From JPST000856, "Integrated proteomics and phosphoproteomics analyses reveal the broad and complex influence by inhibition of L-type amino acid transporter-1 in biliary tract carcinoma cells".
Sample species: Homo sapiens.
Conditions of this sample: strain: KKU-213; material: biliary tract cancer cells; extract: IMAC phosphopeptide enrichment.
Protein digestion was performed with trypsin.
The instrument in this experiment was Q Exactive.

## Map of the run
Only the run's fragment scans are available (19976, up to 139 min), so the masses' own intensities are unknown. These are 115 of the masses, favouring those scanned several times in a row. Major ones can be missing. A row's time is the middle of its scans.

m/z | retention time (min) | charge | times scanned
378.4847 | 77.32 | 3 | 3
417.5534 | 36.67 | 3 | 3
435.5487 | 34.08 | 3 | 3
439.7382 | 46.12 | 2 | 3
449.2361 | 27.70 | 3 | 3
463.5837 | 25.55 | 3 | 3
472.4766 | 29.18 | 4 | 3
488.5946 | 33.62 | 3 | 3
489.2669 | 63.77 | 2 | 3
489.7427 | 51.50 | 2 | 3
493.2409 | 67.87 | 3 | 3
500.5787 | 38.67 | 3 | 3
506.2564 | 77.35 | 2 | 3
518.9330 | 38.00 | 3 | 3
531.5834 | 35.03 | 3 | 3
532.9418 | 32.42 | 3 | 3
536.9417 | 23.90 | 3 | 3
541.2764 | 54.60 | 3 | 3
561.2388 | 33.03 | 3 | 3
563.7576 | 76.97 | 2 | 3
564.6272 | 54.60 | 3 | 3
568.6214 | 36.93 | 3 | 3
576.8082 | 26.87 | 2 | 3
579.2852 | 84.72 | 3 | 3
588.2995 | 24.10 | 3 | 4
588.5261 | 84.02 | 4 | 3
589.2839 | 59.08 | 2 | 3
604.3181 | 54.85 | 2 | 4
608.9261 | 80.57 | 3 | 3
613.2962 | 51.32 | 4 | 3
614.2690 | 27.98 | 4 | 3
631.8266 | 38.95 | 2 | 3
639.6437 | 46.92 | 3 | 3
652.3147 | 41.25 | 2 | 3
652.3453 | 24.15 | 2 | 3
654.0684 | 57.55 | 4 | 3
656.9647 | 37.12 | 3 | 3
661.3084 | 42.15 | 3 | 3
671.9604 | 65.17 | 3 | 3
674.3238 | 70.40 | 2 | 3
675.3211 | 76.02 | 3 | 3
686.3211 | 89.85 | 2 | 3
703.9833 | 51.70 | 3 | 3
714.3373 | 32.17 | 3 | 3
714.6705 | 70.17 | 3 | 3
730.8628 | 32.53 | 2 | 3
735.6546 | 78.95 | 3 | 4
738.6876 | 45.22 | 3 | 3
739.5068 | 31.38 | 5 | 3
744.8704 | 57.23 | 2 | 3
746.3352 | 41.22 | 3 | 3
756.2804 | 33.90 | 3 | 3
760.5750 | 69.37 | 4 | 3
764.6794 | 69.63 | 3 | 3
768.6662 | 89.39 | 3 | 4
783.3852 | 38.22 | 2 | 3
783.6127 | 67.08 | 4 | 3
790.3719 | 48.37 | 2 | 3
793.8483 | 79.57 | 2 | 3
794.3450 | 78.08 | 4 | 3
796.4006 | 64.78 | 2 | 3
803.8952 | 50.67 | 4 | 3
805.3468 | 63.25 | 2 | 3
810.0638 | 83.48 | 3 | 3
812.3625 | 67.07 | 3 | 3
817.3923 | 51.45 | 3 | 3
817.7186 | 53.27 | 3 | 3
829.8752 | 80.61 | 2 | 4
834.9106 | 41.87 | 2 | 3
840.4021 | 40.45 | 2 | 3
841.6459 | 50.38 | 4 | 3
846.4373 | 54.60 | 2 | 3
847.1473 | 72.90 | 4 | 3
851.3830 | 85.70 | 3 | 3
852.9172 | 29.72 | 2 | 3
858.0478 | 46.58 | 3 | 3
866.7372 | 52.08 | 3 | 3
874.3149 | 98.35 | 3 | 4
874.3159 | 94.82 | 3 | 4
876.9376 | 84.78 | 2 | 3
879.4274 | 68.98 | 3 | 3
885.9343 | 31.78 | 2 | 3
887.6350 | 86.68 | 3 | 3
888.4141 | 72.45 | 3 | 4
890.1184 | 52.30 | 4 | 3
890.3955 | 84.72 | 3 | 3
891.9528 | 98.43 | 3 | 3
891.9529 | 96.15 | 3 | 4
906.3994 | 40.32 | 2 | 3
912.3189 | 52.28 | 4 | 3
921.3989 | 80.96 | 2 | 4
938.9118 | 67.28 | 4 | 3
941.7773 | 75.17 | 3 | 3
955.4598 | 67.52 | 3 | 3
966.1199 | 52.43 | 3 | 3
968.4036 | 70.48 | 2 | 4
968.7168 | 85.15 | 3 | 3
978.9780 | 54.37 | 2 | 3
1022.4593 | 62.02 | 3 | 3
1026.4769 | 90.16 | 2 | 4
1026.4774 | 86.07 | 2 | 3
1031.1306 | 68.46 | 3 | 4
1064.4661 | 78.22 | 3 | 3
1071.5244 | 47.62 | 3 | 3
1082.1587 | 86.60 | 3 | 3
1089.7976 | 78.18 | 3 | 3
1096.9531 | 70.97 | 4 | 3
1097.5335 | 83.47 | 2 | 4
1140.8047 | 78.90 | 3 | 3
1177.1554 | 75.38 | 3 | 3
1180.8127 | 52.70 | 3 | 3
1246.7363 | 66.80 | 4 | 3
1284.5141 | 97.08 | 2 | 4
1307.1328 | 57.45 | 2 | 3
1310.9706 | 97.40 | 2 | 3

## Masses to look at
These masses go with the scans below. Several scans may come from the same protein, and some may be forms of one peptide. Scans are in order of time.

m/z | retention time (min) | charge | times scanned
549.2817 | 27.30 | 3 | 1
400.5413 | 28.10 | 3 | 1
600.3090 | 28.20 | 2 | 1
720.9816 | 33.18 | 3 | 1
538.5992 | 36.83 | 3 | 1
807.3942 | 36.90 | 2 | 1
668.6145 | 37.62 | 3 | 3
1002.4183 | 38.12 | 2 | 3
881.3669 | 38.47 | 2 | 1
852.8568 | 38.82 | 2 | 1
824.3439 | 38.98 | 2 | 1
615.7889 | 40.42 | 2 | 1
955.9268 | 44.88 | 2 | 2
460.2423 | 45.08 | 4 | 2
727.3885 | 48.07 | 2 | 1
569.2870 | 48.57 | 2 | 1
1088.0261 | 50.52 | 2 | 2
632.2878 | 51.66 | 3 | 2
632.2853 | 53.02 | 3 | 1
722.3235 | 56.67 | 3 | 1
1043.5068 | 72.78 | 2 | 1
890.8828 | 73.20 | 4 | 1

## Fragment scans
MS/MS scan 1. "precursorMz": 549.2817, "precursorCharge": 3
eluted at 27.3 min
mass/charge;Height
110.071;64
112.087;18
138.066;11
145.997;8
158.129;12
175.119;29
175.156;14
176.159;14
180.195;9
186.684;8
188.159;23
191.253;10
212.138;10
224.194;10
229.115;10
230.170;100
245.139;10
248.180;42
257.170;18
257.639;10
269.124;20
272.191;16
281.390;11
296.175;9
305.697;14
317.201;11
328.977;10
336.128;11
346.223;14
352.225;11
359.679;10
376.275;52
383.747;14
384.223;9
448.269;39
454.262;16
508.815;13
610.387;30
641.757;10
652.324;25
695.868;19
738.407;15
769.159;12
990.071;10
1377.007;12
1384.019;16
First choice: (+229.16)-SHT(+79.97)DERPHK(+229.16) as its M+1 isotope - 99%
Source protein: Transcriptional repressor CTCF (CTCF, P49711)
Fragment ions: 230.170 = intact tag, 110.071 = imm. H, 376.275 = y1, 448.269 = y5++, 610.387 = y3, 652.324 = b4-H3PO4, 112.087 = imm. R-NH3, 257.170 = y2++, 454.262 = b2, 383.747 = y4++, 305.697 = y3++, 317.201 = b1

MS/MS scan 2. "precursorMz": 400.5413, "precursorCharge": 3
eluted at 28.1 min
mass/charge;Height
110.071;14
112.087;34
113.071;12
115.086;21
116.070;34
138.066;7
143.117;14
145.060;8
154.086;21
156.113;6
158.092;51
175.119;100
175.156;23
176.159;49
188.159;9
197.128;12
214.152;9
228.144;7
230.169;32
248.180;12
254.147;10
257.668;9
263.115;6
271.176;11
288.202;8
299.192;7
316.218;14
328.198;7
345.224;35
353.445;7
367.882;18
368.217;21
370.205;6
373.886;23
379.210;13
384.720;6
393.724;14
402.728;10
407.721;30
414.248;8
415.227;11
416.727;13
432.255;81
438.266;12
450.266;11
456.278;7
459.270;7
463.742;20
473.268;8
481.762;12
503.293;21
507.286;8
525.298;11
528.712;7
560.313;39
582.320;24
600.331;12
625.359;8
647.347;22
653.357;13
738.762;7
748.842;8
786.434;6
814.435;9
First choice: (+229.16)-S(+79.97)RSGASGLR - 80% / (+229.16)-SRS(+79.97)GASGLR - 15%
Source protein: Isoform 2 of NHS-like protein 3 (NHSL3, Q9P206-2)
Fragment ions (best match): 175.119 = y1, 432.255 = y4, 158.092 = y1-NH3, 560.313 = y6, 345.224 = y3, 112.087 = imm. R-NH3, 230.169 = intact tag, 407.721 = b7-H3PO4++, 647.347 = y7, 503.293 = y5, 368.217 = p-H3PO4+++ isotope, 367.882 = p-H3PO4+++, 379.210 = b6-H3PO4++, 271.176 = y2-NH3, 415.227 = y4-NH3, 814.435 = b7-H3PO4, 145.060 = SG internal, 288.202 = y2, 414.248 = y4-H2O, 328.198 = y3-NH3

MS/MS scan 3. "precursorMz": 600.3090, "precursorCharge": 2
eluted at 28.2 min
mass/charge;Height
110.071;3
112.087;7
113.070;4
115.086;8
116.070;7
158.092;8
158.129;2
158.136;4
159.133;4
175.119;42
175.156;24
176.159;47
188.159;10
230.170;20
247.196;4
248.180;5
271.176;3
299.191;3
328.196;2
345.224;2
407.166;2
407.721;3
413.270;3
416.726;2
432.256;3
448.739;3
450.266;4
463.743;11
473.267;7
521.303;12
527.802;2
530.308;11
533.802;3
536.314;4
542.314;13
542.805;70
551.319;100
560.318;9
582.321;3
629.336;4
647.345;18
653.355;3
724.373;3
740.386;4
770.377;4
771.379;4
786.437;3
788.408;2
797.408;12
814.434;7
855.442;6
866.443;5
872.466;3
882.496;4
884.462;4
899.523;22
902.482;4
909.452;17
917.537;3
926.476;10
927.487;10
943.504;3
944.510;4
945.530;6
First choice: (+229.16)-S(+79.97)RSGASGLR - 98%
Source protein: Isoform 2 of NHS-like protein 3 (NHSL3, Q9P206-2)
Fragment ions: 551.319 = p-H3PO4++, 175.119 = y1, 230.170 = intact tag, 647.345 = y7, 560.318 = y6, 158.092 = y1-NH3, 112.087 = imm. R-NH3, 814.434 = b7-H3PO4, 629.336 = y7-H2O, 271.176 = y2-NH3, 407.721 = b7-H3PO4++, 432.256 = y4, 328.196 = y3-NH3, 345.224 = y3

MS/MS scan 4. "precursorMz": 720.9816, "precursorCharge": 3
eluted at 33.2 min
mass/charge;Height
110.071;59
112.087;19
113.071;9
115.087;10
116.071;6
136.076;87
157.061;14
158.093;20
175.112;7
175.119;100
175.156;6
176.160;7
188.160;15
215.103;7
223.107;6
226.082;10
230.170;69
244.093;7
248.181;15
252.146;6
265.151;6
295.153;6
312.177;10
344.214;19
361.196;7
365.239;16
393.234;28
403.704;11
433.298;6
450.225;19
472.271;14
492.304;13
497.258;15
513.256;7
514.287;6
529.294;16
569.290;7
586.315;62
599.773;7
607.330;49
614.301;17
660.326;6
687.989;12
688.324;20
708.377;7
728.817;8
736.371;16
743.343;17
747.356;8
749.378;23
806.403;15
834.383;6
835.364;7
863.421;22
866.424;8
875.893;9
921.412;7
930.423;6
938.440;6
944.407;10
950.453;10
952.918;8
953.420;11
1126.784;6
First choice: (+229.16)-NQGGYGGSSSSSSYGS(+79.97)GRR as its M+1 isotope - 60% / (+229.16)-NQGGYGGSSSSSS(+79.97)YGSGRR as its M+1 isotope - 10% / (+229.16)-NQGGYGGSSSSS(+79.97)SYGSGRR as its M+1 isotope - 10% / (+229.16)-NQGGYGGSSSS(+79.97)SSYGSGRR as its M+1 isotope - 10%
Source protein: Heterogeneous nuclear ribonucleoprotein A1 (HNRNPA1, P09651) (or a close relative)
Fragment ions (best match): 175.119 = y1, 136.076 = imm. Y, 230.170 = intact tag, 586.315 = b4, 749.378 = b5, 863.421 = b7, 158.093 = y1-NH3, 688.324 = p-H3PO4+++ isotope, 112.087 = imm. R-NH3, 344.214 = b1, 529.294 = b3, 806.403 = b6, 472.271 = b2, 687.989 = p-H3PO4+++, 950.453 = b8, 569.290 = b4-NH3, 514.287 = y5-H3PO4, 938.440 = y9-H3PO4

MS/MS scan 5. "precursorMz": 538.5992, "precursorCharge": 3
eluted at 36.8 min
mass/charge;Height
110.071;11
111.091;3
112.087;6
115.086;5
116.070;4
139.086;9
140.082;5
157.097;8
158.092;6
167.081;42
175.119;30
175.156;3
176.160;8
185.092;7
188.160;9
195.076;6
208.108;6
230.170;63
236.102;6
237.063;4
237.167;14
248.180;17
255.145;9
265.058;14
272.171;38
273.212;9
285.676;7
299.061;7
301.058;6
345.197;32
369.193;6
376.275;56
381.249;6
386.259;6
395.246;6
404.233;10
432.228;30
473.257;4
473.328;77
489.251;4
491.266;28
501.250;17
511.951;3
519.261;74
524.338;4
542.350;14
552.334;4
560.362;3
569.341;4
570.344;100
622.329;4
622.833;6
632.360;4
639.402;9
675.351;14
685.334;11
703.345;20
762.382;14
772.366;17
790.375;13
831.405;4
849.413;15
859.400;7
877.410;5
First choice: (+229.16)-DSSPSSSPS(+79.97)PK(+229.16) - 98%
Source protein: Rab11 family-interacting protein 1 (RAB11FIP1, Q6WKZ4)
Fragment ions: 473.328 = y2, 519.261 = b3, 230.170 = intact tag, 376.275 = y1, 167.081 = SP-H2O internal, 345.197 = b1, 432.228 = b2, 491.266 = a3, 703.345 = b5, 501.250 = b3-H2O, 772.366 = b6-H2O, 849.413 = a7, 675.351 = a5, 762.382 = a6, 542.350 = y3-H3PO4, 265.058 = PS(+79.97) internal, 237.167 = y2++, 790.375 = b6, 685.334 = b5-H2O, 404.233 = a2, 639.402 = y4-H3PO4, 157.097 = SP-CO internal, 185.092 = SP internal, 859.400 = b7-H2O, 369.193 = y4++, 877.410 = b7, 237.063 = PS(+79.97)-CO internal

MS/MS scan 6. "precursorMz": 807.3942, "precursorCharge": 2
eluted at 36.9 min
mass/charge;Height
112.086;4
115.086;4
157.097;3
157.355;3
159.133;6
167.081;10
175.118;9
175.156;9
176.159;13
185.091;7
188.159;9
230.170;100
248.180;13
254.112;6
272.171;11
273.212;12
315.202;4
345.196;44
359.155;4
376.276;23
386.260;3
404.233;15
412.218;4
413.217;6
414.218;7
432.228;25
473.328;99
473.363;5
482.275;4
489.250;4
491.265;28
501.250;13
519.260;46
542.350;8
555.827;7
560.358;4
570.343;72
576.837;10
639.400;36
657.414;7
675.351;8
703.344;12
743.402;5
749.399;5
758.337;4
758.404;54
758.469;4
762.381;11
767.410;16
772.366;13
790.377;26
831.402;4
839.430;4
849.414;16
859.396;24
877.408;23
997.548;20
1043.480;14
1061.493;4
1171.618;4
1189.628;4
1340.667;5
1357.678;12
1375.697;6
Same neutral mass as scan 5, at another charge and at about the same time. Shared peaks include that scan's b1, b2, b3, b5, b6, b7, y1 and y2.
First choice: (+229.16)-DSSPSSSPS(+79.97)PK(+229.16) - 95%
Source protein: Rab11 family-interacting protein 1 (RAB11FIP1, Q6WKZ4)
Fragment ions: 230.170 = intact tag, 473.328 = y2, 758.404 = p-H3PO4++, 519.260 = b3, 345.196 = b1, 639.400 = y4-H3PO4, 491.265 = a3, 790.377 = b6, 432.228 = b2, 859.396 = b7-H2O, 877.408 = b7, 376.276 = y1, 997.548 = y8-H3PO4, 849.414 = a7, 404.233 = a2, 1043.480 = b9-H3PO4, 772.366 = b6-H2O, 501.250 = b3-H2O, 703.344 = b5, 762.381 = a6, 167.081 = SP-H2O internal, 675.351 = a5, 542.350 = y3-H3PO4, 185.091 = SP internal, 414.218 = b2-H2O, 1171.618 = y10-H3PO4, 359.155 = SSPS internal, 157.097 = SP-CO internal

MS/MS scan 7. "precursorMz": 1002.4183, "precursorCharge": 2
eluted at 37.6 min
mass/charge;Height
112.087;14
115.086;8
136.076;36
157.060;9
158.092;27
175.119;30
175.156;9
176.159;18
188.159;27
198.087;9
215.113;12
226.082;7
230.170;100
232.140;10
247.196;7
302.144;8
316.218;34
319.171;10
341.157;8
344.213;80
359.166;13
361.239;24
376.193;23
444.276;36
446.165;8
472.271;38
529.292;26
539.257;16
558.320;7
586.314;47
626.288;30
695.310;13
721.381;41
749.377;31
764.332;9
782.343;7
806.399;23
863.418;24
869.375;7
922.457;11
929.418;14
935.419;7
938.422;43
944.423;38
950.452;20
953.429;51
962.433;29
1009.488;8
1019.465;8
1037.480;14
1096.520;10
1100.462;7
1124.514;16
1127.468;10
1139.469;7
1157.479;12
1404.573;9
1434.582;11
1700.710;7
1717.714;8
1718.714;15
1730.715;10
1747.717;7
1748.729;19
First choice: (+229.16)-NQGGYGGSSSSS(+79.97)SYGSGR - 90% / (+229.16)-NQGGYGGSSSS(+79.97)SSYGSGR - 5%
Source protein: Heterogeneous nuclear ribonucleoprotein A1 (HNRNPA1, P09651) (or a close relative)
Fragment ions (best match): 230.170 = intact tag, 344.213 = b1, 953.429 = p-H3PO4++, 586.314 = b4, 721.381 = a5, 472.271 = b2, 444.276 = a2, 136.076 = imm. Y, 316.218 = a1, 749.377 = b5, 175.119 = y1, 626.288 = y6, 158.092 = y1-NH3, 529.292 = b3, 863.418 = b7, 376.193 = y4, 806.399 = b6, 950.452 = b8, 1124.514 = b10, 539.257 = y5, 112.087 = imm. R-NH3, 1037.480 = b9, 359.166 = y4-NH3, 695.310 = y7-H3PO4, 215.113 = y2-NH3, 1157.479 = y13-H3PO4, 922.457 = a8, 1434.582 = y16-H3PO4, 232.140 = y2, 319.171 = y3, 1096.520 = a10, 302.144 = y3-NH3, 1019.465 = b9-H2O, 1009.488 = a9, 869.375 = y9-H3PO4, 558.320 = a4, 782.343 = y8-H3PO4, 1100.462 = y12-H3PO4

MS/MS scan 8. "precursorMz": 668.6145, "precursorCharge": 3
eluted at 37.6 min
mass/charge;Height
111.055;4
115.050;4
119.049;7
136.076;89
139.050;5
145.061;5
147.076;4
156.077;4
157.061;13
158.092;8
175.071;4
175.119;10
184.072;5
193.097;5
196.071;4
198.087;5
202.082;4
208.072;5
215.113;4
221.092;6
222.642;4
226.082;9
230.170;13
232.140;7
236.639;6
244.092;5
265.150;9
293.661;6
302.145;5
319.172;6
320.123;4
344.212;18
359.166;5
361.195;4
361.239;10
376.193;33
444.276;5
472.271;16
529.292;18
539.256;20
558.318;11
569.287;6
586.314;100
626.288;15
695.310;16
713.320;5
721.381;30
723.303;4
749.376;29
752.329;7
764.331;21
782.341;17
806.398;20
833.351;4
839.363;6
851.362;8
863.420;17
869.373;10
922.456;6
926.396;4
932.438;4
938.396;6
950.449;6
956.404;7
Same neutral mass as scan 7, in a different charge state and at about the same time. A modification may sit on another residue here, which would move the fragments between the two sites. Recurring here: that scan's b7, b8, y1, y2, y3, y4, y5 and y6.
First choice: (+229.16)-NQGGYGGSSSS(+79.97)SSYGSGR - 60% / (+229.16)-NQGGYGGSSSSS(+79.97)SYGSGR - 25% / (+229.16)-NQGGYGGSSS(+79.97)SSSYGSGR - 10%
Source protein: Heterogeneous nuclear ribonucleoprotein A1 (HNRNPA1, P09651) (or a close relative)
Fragment ions (best match): 586.314 = b4, 136.076 = imm. Y, 376.193 = y4, 721.381 = a5, 749.376 = b5, 806.398 = b6, 539.256 = y5, 529.292 = b3, 344.212 = b1, 863.420 = b7, 782.341 = y8-H3PO4, 472.271 = b2, 695.310 = y7-H2O, 626.288 = y6, 230.170 = intact tag, 157.061 = SS-H2O internal, 558.318 = a4, 175.119 = y1, 869.373 = y9-H3PO4, 158.092 = y1-NH3, 956.404 = y10-H3PO4, 232.140 = y2, 569.287 = b4-NH3, 950.449 = b8, 922.456 = a8, 319.172 = y3, 221.092 = GY internal, 444.276 = a2, 145.061 = GS internal, 302.145 = y3-NH3, 193.097 = GY-CO internal, 713.320 = y7, 359.166 = y4-NH3, 184.072 = GGS-H2O internal, 147.076 = SS-CO internal, 215.113 = y2-NH3, 115.050 = GG internal, 932.438 = b8-H2O, 202.082 = GGS internal, 175.071 = SS internal

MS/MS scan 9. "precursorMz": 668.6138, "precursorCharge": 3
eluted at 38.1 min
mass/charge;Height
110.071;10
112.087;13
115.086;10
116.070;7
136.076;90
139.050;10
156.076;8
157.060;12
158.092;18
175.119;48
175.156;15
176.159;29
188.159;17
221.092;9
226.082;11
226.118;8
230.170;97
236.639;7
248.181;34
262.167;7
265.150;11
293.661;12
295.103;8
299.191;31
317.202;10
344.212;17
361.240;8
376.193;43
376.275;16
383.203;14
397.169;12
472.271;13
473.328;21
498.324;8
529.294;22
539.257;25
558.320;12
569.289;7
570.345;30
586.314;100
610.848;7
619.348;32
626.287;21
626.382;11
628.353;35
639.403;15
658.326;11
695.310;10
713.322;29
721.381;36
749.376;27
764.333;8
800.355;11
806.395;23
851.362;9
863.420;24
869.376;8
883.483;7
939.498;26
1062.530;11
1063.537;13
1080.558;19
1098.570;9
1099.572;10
Same neutral mass as scan 7, in a different charge state. A modification may sit on another residue here, which would move the fragments between the two sites. The peaks in common include scan 7's b4, b5, b6, b7, y1, y4, y5 and y6.
First choice: (+229.16)-NQGGYGGSSS(+79.97)SSSYGSGR - 65% / (+229.16)-NQGGYGGSS(+79.97)SSSSYGSGR - 20% / (+229.16)-NQGGYGGS(+79.97)SSSSSYGSGR - 10%
Source protein: Heterogeneous nuclear ribonucleoprotein A1 (HNRNPA1, P09651) (or a close relative)
Fragment ions (best match): 586.314 = b4, 230.170 = intact tag, 136.076 = imm. Y, 175.119 = y1, 376.193 = y4, 721.381 = a5, 713.322 = y7, 749.376 = b5, 539.257 = y5, 863.420 = b7, 806.395 = b6, 529.294 = b3, 626.287 = y6, 158.092 = y1-NH3, 344.212 = b1, 112.087 = imm. R-NH3, 472.271 = b2, 558.320 = a4, 800.355 = y8, 695.310 = y7-H2O, 221.092 = GY internal, 869.376 = y9-H3PO4, 569.289 = b4-NH3

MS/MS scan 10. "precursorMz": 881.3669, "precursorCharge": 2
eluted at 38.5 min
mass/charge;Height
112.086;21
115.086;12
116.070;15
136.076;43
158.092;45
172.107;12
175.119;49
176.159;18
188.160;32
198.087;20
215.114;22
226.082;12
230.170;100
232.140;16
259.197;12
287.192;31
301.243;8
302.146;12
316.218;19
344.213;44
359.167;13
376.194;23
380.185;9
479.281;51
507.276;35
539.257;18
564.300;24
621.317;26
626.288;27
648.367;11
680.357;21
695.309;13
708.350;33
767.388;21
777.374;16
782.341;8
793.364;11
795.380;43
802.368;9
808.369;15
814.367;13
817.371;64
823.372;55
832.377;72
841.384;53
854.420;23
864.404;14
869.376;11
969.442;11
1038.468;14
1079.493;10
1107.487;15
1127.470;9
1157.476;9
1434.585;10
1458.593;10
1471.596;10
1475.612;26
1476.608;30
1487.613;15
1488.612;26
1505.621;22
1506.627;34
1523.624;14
Compared with scan 7, this peptide measures about 242.10 Da lighter. The peaks in common include scan 7's y1, y2, y4, y5 and y6. Shifted by that mass: scan 7's b3 to 287.192 (b1 here), b4 to 344.213 (b2 here), b5 to 507.276 (b3 here), b6 to 564.300 (b4 here), b7 to 621.317 (b5 here).
First choice: (+229.16)-GGYGGSSSSS(+79.97)SYGSGR - 95%
Source protein: Heterogeneous nuclear ribonucleoprotein A1 (HNRNPA1, P09651) (or a close relative)
Fragment ions: 230.170 = intact tag, 832.377 = p-H3PO4++, 479.281 = a3, 175.119 = y1, 158.092 = y1-NH3, 344.213 = b2, 795.380 = b7, 136.076 = imm. Y, 507.276 = b3, 708.350 = b6, 287.192 = b1, 626.288 = y6, 621.317 = b5, 564.300 = b4, 376.194 = y4, 215.114 = y2-NH3, 680.357 = a6, 112.086 = imm. R-NH3, 767.388 = a7, 316.218 = a2, 539.257 = y5, 232.140 = y2, 777.374 = b7-H2O, 864.404 = b8-H2O, 1038.468 = b10-H3PO4, 359.167 = y4-NH3, 695.309 = y7-H3PO4, 259.197 = a1, 302.146 = y3-NH3, 969.442 = b9, 869.376 = y9-H3PO4, 1157.476 = y13-H3PO4, 782.341 = y8-H3PO4

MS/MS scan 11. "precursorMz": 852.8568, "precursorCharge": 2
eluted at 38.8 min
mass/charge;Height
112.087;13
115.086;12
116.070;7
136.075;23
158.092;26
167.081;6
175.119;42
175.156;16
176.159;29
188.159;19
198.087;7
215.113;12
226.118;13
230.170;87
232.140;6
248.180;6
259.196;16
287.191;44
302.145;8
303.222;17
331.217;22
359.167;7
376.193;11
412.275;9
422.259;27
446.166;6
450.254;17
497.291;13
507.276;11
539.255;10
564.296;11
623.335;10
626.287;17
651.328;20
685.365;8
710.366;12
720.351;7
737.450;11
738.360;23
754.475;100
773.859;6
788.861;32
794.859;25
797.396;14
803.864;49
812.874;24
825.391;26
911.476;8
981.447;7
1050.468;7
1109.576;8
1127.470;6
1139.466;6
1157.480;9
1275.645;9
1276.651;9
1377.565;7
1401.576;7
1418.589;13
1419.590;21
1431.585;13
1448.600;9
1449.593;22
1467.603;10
Relative to scan 10, this peptide measures about 57.02 Da lighter. Recurring here: that scan's b1, y1, y2, y4, y5 and y6. Moved by the same mass: scan 10's b3 to 450.254 (b2 here), b4 to 507.276 (b3 here), b5 to 564.296 (b4 here), b6 to 651.328 (b5 here), b7 to 738.360 (b6 here).
First choice: (+229.16)-GYGGSSSSS(+79.97)SYGSGR - 65% / (+229.16)-GYGGSSSS(+79.97)SSYGSGR - 25%
Source protein: Heterogeneous nuclear ribonucleoprotein A1 (HNRNPA1, P09651) (or a close relative)
Fragment ions (best match): 230.170 = intact tag, 803.864 = p-H3PO4++, 287.191 = b1, 175.119 = y1, 422.259 = a2, 158.092 = y1-NH3, 825.391 = b7, 136.075 = imm. Y, 738.360 = b6, 651.328 = b5, 450.254 = b2, 626.287 = y6, 259.196 = a1, 797.396 = a7, 112.087 = imm. R-NH3, 215.113 = y2-NH3, 710.366 = a6, 507.276 = b3, 376.193 = y4, 564.296 = b4, 539.255 = y5, 623.335 = a5, 1157.480 = y13-H3PO4, 302.145 = y3-NH3, 359.167 = y4-NH3, 981.447 = b9-H3PO4, 720.351 = b6-H2O, 232.140 = y2

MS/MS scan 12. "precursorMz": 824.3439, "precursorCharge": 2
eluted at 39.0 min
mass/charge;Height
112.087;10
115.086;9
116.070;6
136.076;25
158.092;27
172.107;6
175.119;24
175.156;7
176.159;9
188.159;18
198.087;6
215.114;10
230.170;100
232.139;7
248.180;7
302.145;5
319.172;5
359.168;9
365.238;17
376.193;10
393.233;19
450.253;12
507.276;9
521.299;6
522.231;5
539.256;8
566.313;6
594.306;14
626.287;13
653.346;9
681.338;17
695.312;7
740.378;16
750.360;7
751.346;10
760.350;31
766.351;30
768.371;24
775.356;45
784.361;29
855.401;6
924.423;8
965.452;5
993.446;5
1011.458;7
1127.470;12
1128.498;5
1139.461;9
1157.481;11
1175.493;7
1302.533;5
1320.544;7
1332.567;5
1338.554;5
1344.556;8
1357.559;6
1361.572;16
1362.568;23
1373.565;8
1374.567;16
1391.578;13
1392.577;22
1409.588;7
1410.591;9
Relative to scan 10, this peptide measures about 114.05 Da lighter. Shared peaks include scan 10's y1, y2, y4, y5 and y6. Shifted by that mass: that scan's b3 to 393.233 (b1 here), b4 to 450.253 (b2 here), b5 to 507.276 (b3 here), b6 to 594.306 (b4 here), b7 to 681.338 (b5 here).
First choice: (+229.16)-YGGSSSSS(+79.97)SYGSGR - 98%
Source protein: Heterogeneous nuclear ribonucleoprotein A1 (HNRNPA1, P09651) (or a close relative)
Fragment ions: 230.170 = intact tag, 775.356 = p-H3PO4++, 158.092 = y1-NH3, 136.076 = imm. Y, 175.119 = y1, 768.371 = b6, 393.233 = b1, 681.338 = b5, 365.238 = a1, 740.378 = a6, 594.306 = b4, 626.287 = y6, 450.253 = b2, 1157.481 = y13-H3PO4, 215.114 = y2-NH3, 376.193 = y4, 112.087 = imm. R-NH3, 359.168 = y4-NH3, 653.346 = a5, 507.276 = b3, 539.256 = y5, 924.423 = b8-H3PO4, 232.139 = y2, 1011.458 = b9-H3PO4, 695.312 = y7-H3PO4, 750.360 = b6-H2O, 566.313 = a4, 855.401 = b7, 302.145 = y3-NH3, 522.231 = y5-NH3, 319.172 = y3

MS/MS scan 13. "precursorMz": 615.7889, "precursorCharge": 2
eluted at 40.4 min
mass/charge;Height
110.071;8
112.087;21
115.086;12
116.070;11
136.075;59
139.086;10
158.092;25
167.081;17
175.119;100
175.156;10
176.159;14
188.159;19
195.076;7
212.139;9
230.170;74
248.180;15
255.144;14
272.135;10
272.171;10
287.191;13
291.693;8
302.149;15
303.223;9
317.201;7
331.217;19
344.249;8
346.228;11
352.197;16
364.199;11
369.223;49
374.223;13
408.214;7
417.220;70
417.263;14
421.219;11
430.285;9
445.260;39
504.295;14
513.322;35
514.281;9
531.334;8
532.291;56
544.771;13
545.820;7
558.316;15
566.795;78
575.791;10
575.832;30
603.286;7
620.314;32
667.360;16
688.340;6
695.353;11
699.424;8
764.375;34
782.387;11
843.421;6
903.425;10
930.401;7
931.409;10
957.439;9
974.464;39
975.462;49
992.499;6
First choice: (+229.16)-GSASYS(+79.97)PPR - 99%
Source protein: Protein POLR1D, isoform 2 (POLR1D, P0DPB5)
Fragment ions: 175.119 = y1, 566.795 = p-H3PO4++, 230.170 = intact tag, 136.075 = imm. Y, 532.291 = b4, 369.223 = y3, 445.260 = b3, 764.375 = b6-H3PO4, 158.092 = y1-NH3, 112.087 = imm. R-NH3, 667.360 = a5, 352.197 = y3-NH3, 417.263 = a3, 255.144 = y2-NH3, 504.295 = a4, 374.223 = b2, 287.191 = b1, 695.353 = b5, 346.228 = a2, 272.171 = y2, 514.281 = b4-H2O, 688.340 = y6-H3PO4

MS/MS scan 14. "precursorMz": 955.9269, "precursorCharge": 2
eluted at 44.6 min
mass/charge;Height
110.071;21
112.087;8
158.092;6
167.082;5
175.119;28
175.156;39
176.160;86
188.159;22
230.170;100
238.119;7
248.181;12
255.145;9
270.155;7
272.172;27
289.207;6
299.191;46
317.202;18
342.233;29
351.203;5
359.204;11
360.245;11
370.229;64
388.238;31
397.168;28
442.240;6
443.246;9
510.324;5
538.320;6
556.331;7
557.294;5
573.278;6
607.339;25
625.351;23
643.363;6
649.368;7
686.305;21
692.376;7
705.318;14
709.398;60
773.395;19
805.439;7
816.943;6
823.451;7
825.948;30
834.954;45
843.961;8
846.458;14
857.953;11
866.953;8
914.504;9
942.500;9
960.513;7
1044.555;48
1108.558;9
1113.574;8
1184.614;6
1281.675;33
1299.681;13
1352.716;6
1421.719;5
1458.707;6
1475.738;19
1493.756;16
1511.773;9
First choice: (+229.16)-S(+79.97)APAS(+79.97)PTHPGLM(+15.99)SPR - 60% / (+229.16)-S(+79.97)APASPT(+79.97)HPGLM(+15.99)SPR - 15% / (+229.16)-S(+79.97)APASPTHPGLM(+15.99)S(+79.97)PR - 5% / (+229.16)-SAPAS(+79.97)PT(+79.97)HPGLM(+15.99)SPR - 5%
Source protein: Forkhead box protein K1 (FOXK1, P85037)
Fragment ions (best match): 230.170 = intact tag, 370.229 = b2-H3PO4, 709.398 = y7-CH4SO, 1044.555 = y10-CH4SO, 175.119 = y1, 397.168 = b1, 272.172 = y2, 110.071 = imm. H, 773.395 = y7, 846.458 = y8-CH4SO, 705.318 = b5-H3PO4, 359.204 = y3, 1108.558 = y10, 255.145 = y2-NH3, 112.087 = imm. R-NH3, 442.240 = y4-CH4SO, 158.092 = y1-NH3, 538.320 = b4-H3PO4

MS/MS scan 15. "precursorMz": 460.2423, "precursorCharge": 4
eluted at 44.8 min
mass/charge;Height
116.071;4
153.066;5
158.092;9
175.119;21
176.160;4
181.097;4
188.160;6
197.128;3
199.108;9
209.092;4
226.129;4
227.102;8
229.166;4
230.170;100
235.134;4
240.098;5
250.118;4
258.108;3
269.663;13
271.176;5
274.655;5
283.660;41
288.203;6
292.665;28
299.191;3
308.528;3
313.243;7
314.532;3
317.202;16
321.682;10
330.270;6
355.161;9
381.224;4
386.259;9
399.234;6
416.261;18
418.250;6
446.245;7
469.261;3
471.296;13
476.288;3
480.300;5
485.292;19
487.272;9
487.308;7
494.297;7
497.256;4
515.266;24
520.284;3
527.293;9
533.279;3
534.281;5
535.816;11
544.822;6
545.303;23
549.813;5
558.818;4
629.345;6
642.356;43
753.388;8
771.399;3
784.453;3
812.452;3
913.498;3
First choice: (+229.16)-SES(+79.97)PK(+229.16)EPEQLR - 99%
Source protein: Heterogeneous nuclear ribonucleoprotein A1 (HNRNPA1, P09651) (or a close relative)
Fragment ions: 230.170 = intact tag, 642.356 = y5, 515.266 = b3-H3PO4, 545.303 = y4, 175.119 = y1, 485.292 = b5-H3PO4++, 416.261 = y3, 317.202 = b1, 321.682 = y5++, 355.161 = PEQ internal, 527.293 = y4-H2O, 158.092 = y1-NH3, 753.388 = y6-H2O, 446.245 = b2, 288.203 = y2, 399.234 = y3-NH3, 418.250 = a2, 271.176 = y2-NH3, 549.813 = b6-H3PO4++, 534.281 = b5++, 771.399 = y6

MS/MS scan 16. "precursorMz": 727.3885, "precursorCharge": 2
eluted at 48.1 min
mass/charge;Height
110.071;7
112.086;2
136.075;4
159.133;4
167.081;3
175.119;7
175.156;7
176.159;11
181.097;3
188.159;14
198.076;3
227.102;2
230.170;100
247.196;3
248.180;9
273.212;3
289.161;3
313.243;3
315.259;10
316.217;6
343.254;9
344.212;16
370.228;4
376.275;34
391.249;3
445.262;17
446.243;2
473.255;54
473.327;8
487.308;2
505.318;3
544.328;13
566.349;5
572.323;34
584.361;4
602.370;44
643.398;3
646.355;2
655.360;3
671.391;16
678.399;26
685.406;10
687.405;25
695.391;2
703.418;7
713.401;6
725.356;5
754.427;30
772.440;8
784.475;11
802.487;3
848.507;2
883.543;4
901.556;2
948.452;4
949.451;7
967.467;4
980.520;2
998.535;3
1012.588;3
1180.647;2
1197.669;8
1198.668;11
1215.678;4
First choice: (+229.16)-NEVVT(+79.97)PEK(+229.16) - 99%
Source protein: BRCA1-associated RING domain protein 1 (BARD1, Q99728)
Fragment ions: 230.170 = intact tag, 473.255 = b2, 602.370 = y3, 572.323 = b3, 376.275 = y1, 754.427 = b5-H3PO4, 678.399 = p-H3PO4++, 445.262 = a2, 671.391 = b4, 344.212 = b1, 544.328 = a3, 784.475 = y5-H3PO4, 685.406 = y4-H3PO4, 949.451 = b6, 316.217 = a1, 883.543 = y6-H3PO4, 584.361 = y3-H2O, 505.318 = y2, 1012.588 = y7-H3PO4, 643.398 = a4, 487.308 = y2-H2O, 227.102 = PE internal, 980.520 = b7-H3PO4

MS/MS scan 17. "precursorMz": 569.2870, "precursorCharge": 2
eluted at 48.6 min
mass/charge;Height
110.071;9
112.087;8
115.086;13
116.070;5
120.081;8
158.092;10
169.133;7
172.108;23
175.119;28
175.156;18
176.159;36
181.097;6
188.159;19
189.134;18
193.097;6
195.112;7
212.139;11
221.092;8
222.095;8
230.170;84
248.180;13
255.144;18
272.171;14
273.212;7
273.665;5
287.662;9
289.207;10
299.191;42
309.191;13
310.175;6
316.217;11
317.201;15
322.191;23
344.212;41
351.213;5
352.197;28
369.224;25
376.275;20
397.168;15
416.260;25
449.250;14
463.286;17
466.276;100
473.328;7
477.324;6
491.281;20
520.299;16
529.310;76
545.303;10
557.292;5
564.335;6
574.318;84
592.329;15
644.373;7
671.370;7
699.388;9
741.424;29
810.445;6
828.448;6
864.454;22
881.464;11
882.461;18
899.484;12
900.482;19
First choice: (+229.16)-NFT(+79.97)PPPR - 99%
Source protein: Protein jagged-2 (JAG2, Q9Y219)
Fragment ions: 466.276 = y4, 574.318 = b3-H3PO4, 230.170 = intact tag, 344.212 = b1, 352.197 = y3-NH3, 175.119 = y1, 369.224 = y3, 491.281 = b2, 255.144 = y2-NH3, 463.286 = a2, 520.299 = p-H3PO4++, 449.250 = y4-NH3, 272.171 = y2, 316.217 = a1, 158.092 = y1-NH3, 120.081 = imm. F, 112.087 = imm. R-NH3, 671.370 = b4-H3PO4, 351.213 = y3-H2O

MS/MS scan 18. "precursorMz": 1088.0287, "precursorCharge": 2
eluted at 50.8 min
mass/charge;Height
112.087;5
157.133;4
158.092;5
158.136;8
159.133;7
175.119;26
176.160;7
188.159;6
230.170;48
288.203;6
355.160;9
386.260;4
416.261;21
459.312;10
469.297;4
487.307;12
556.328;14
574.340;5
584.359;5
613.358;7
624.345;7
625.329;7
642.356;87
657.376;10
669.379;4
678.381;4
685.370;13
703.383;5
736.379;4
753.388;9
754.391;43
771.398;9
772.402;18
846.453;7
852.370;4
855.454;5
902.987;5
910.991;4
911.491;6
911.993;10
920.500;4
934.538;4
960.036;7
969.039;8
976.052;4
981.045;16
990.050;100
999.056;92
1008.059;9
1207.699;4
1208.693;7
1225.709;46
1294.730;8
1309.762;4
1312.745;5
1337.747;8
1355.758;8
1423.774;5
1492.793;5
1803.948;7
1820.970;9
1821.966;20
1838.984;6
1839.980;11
Compared with scan 15, this peptide measures about 337.10 Da heavier. Shared peaks include that scan's y1, y2, y3, y5 and y6.
First choice: (+42.01)-SK(+229.16)S(+79.97)ES(+79.97)PK(+229.16)EPEQLR - 90% / (+42.01)-S(+79.97)K(+229.16)SES(+79.97)PK(+229.16)EPEQLR - 5%
Source protein: Heterogeneous nuclear ribonucleoprotein A1 (HNRNPA1, P09651) (or a close relative)
Fragment ions (best match): 642.356 = y5, 230.170 = intact tag, 1225.709 = y8, 175.119 = y1, 416.261 = y3, 556.328 = b3-H3PO4, 685.370 = b4-H3PO4, 487.307 = b2, 459.312 = a2, 753.388 = y6-H2O, 771.398 = y6, 355.160 = PEQ internal, 1294.730 = y9-H3PO4, 613.358 = y8++, 625.329 = y5-NH3, 624.345 = y5-H2O, 288.203 = y2, 584.359 = PK(+229.16)E internal, 1423.774 = y10-H3PO4, 158.092 = y1-NH3, 112.087 = imm. R-NH3, 1207.699 = y8-H2O, 852.370 = b5-H3PO4, 469.297 = b2-H2O

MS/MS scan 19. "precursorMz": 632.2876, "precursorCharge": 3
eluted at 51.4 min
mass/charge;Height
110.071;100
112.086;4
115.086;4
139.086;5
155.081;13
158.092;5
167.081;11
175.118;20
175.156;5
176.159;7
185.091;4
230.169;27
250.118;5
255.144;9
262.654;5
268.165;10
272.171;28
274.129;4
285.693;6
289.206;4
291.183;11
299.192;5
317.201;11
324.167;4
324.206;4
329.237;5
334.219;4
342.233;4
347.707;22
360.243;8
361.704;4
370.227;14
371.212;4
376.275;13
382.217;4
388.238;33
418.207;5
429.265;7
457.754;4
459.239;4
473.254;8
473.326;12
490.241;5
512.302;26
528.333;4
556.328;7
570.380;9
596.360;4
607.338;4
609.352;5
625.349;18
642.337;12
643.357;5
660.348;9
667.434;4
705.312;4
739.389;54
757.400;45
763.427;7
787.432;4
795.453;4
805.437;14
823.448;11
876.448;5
First choice: (+229.16)-SAPAS(+79.97)PT(+79.97)HPGLMSPR - 65% / (+229.16)-SAPAS(+79.97)PTHPGLMS(+79.97)PR - 20% / (+229.16)-SAPASPT(+79.97)HPGLMS(+79.97)PR - 10%
Source protein: Forkhead box protein K1 (FOXK1, P85037)
Fragment ions (best match): 110.071 = imm. H, 739.389 = y7-H2O, 757.400 = y7, 388.238 = b2, 272.171 = y2, 230.169 = intact tag, 175.118 = y1, 625.349 = b5-H3PO4, 370.227 = b2-H2O, 155.081 = PG internal, 642.337 = y6-H2O, 167.081 = SP-H2O internal, 317.201 = b1, 268.165 = PGL internal, 660.348 = y6, 255.144 = y2-NH3, 360.243 = a2, 556.328 = b4, 158.092 = y1-NH3, 876.448 = y8-H2O, 490.241 = y4, 185.091 = SP internal, 705.312 = b5-H2O, 528.333 = a4, 112.086 = imm. R-NH3, 289.206 = a1

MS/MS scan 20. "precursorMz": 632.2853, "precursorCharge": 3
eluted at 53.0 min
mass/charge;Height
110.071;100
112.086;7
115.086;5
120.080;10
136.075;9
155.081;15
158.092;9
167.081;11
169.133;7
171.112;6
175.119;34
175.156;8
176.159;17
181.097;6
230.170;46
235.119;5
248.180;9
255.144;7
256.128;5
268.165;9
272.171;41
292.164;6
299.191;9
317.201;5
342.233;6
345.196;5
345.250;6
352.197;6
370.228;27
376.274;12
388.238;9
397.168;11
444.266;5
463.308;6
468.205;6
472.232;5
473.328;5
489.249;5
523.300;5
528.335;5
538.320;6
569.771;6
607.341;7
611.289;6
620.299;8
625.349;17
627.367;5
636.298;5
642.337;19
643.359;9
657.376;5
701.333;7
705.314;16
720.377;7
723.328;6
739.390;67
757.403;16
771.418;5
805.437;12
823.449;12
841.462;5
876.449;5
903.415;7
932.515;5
First choice: (+229.16)-S(+79.97)APASPTHPGLMS(+79.97)PR - 98%
Source protein: Forkhead box protein K1 (FOXK1, P85037)
Fragment ions: 110.071 = imm. H, 739.390 = y7-H3PO4, 230.170 = intact tag, 272.171 = y2, 175.119 = y1, 370.228 = b2-H3PO4, 642.337 = y6-H3PO4, 625.349 = b5-H3PO4, 705.314 = b5-H2O, 155.081 = PG internal, 823.449 = b7-H3PO4, 397.168 = b1, 158.092 = y1-NH3, 268.165 = PGL internal, 255.144 = y2-NH3, 903.415 = b7-H2O, 112.086 = imm. R-NH3, 468.205 = b2, 723.328 = b5, 538.320 = b4-H3PO4, 171.112 = GL internal, 472.232 = y4-H3PO4, 876.449 = y8-H3PO4, 636.298 = b4, 235.119 = HP internal, 489.249 = y9-H3PO4++, 256.128 = PAS internal

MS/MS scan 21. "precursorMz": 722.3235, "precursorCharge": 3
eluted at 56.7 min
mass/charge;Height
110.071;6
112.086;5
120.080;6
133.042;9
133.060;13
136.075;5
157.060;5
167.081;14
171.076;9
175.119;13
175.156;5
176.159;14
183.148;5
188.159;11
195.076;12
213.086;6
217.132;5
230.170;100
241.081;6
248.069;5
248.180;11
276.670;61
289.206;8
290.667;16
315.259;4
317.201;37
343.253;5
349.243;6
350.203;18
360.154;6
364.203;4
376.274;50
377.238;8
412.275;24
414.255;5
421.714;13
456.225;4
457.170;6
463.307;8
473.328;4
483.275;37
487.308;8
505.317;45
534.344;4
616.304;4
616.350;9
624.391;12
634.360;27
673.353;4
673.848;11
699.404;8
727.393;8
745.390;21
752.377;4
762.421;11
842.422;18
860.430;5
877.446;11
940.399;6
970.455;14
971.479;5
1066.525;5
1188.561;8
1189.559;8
First choice: (+229.16)-SPS(+79.97)PFDC(+57.02)STDQEEK(+229.16) - 99%
Source protein: Chromodomain-helicase-DNA-binding protein 6 (CHD6, Q8TD26)
Fragment ions: 230.170 = intact tag, 376.274 = y1, 505.317 = y2, 483.275 = b3-H3PO4, 317.201 = b1, 634.360 = y3, 745.390 = y4-NH3, 842.422 = b6-H3PO4, 877.446 = y5, 762.421 = y4, 133.042 = imm. C(cam), 616.350 = y3-H2O, 727.393 = b5-H3PO4, 289.206 = a1, 487.308 = y2-H2O, 120.080 = imm. F, 360.154 = PFD internal, 940.399 = b6, 414.255 = b2

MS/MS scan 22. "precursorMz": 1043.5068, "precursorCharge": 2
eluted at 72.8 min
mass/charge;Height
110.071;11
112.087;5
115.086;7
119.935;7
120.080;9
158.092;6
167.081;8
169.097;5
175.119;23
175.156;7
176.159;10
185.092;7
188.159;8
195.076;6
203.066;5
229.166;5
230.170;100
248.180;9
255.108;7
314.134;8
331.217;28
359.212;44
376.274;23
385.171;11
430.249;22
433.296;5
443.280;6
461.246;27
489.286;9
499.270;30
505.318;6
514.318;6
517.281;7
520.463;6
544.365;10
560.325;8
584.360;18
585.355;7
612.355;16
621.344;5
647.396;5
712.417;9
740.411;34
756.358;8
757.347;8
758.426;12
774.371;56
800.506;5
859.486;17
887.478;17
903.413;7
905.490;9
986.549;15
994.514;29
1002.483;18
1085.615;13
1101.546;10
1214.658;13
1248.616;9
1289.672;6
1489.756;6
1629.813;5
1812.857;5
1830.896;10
First choice: (+229.16)-EAS(+79.97)LQFVVEPSEATNR - 99%
Source protein: Centromere protein C (CENPC, Q03188)
Fragment ions: 230.170 = intact tag, 774.371 = y7, 359.212 = b1, 740.411 = b5-H3PO4, 499.270 = b3-H3PO4, 994.514 = p-H3PO4++, 331.217 = a1, 461.246 = y4, 175.119 = y1, 430.249 = b2, 1002.483 = y9, 887.478 = b6-H3PO4, 612.355 = b4-H3PO4, 986.549 = b7-H3PO4, 1214.658 = b9-H3PO4, 1085.615 = b8-H3PO4, 385.171 = PSEA internal, 1101.546 = y10, 1248.616 = y11, 120.080 = imm. F, 757.347 = y7-NH3, 756.358 = y7-H2O, 314.134 = EPS internal, 167.081 = PS-H2O internal, 185.092 = PS internal, 903.413 = y8, 1489.756 = y13, 158.092 = y1-NH3, 1629.813 = y15-H3PO4, 112.087 = imm. R-NH3

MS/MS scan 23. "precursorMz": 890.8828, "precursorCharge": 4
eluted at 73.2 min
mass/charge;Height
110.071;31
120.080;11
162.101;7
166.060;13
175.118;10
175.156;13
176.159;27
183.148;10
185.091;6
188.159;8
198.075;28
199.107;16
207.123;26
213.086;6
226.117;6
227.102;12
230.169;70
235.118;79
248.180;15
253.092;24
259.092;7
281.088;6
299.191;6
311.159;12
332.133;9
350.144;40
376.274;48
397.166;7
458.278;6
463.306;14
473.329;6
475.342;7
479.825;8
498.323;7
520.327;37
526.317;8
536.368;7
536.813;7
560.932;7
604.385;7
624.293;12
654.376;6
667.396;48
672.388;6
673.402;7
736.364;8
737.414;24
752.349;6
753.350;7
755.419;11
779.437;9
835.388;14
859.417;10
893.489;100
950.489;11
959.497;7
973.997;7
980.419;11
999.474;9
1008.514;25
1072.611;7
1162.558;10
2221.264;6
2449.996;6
First choice: (+229.16)-S(+79.97)GGLQT(+79.97)PEC(+57.02)LS(+79.97)REGS(+79.97)PIPHDPEFGSK(+229.16) - 90%
Source protein: Forkhead box protein K1 (FOXK1, P85037)
Fragment ions: 893.489 = y6, 230.169 = intact tag, 376.274 = y1, 667.396 = y4, 350.144 = PHD internal, 520.327 = y3, 110.071 = imm. H, 1008.514 = y7, 463.306 = y2, 835.388 = b6-H3PO4, 624.293 = b4, 120.080 = imm. F, 526.317 = b4-H3PO4, 397.166 = b1, 654.376 = b5-H3PO4, 752.349 = b5

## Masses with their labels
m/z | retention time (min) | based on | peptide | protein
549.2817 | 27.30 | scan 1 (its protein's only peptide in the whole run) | (+229.16)-SHT(+79.97)DERPHK(+229.16) as its M+1 isotope | CTCF (rests on one peptide)
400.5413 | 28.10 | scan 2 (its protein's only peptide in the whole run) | (+229.16)-S(+79.97)RSGASGLR (site uncertain) | NHSL3 (rests on one peptide)
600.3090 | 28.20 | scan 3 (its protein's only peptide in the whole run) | (+229.16)-S(+79.97)RSGASGLR | NHSL3 (rests on one peptide)
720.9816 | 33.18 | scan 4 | (+229.16)-NQGGYGGSSSSSSYGS(+79.97)GRR as its M+1 isotope (site uncertain) | HNRNPA1 (or a close relative)
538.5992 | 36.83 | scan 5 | (+229.16)-DSSPSSSPS(+79.97)PK(+229.16) | RAB11FIP1
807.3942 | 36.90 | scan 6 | (+229.16)-DSSPSSSPS(+79.97)PK(+229.16) | RAB11FIP1
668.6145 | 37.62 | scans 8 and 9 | (+229.16)-NQGGYGGSSS(+79.97)SSSYGSGR (site uncertain) | HNRNPA1 (or a close relative)
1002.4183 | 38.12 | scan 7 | (+229.16)-NQGGYGGSSSSS(+79.97)SYGSGR (site uncertain) | HNRNPA1 (or a close relative)
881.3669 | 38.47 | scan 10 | (+229.16)-GGYGGSSSSS(+79.97)SYGSGR | HNRNPA1 (or a close relative)
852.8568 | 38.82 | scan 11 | (+229.16)-GYGGSSSSS(+79.97)SYGSGR (site uncertain) | HNRNPA1 (or a close relative)
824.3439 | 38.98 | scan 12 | (+229.16)-YGGSSSSS(+79.97)SYGSGR | HNRNPA1 (or a close relative)
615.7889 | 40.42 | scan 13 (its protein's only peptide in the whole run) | (+229.16)-GSASYS(+79.97)PPR | POLR1D (rests on one peptide)
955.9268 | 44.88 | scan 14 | (+229.16)-S(+79.97)APAS(+79.97)PTHPGLM(+15.99)SPR (site uncertain) | FOXK1
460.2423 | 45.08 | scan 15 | (+229.16)-SES(+79.97)PK(+229.16)EPEQLR | HNRNPA1 (or a close relative)
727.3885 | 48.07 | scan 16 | (+229.16)-NEVVT(+79.97)PEK(+229.16) | BARD1
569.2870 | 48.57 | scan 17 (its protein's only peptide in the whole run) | (+229.16)-NFT(+79.97)PPPR | JAG2 (rests on one peptide)
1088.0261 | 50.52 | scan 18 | (+42.01)-SK(+229.16)S(+79.97)ES(+79.97)PK(+229.16)EPEQLR (site uncertain) | HNRNPA1 (or a close relative)
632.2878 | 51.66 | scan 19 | (+229.16)-SAPAS(+79.97)PT(+79.97)HPGLMSPR (site uncertain) | FOXK1
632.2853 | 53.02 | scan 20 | (+229.16)-S(+79.97)APASPTHPGLMS(+79.97)PR | FOXK1
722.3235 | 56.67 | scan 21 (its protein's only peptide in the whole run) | (+229.16)-SPS(+79.97)PFDC(+57.02)STDQEEK(+229.16) | CHD6 (rests on one peptide)
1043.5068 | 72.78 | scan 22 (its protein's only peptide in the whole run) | (+229.16)-EAS(+79.97)LQFVVEPSEATNR | CENPC (rests on one peptide)
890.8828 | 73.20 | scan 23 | (+229.16)-S(+79.97)GGLQT(+79.97)PEC(+57.02)LS(+79.97)REGS(+79.97)PIPHDPEFGSK(+229.16) | FOXK1

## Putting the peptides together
- Scans 4, 7, 8, 9, 10, 11, 12, 15 and 18: 7 peptides of Heterogeneous nuclear ribonucleoprotein A1 (HNRNPA1, P09651). These scans cover residues 2-14 and 353-371 of its 372 residues. Each could also come from a close relative.
- Scans 14, 19, 20 and 23: 2 peptides of Forkhead box protein K1 (FOXK1, P85037). These scans cover residues 416-456 of its 733 residues.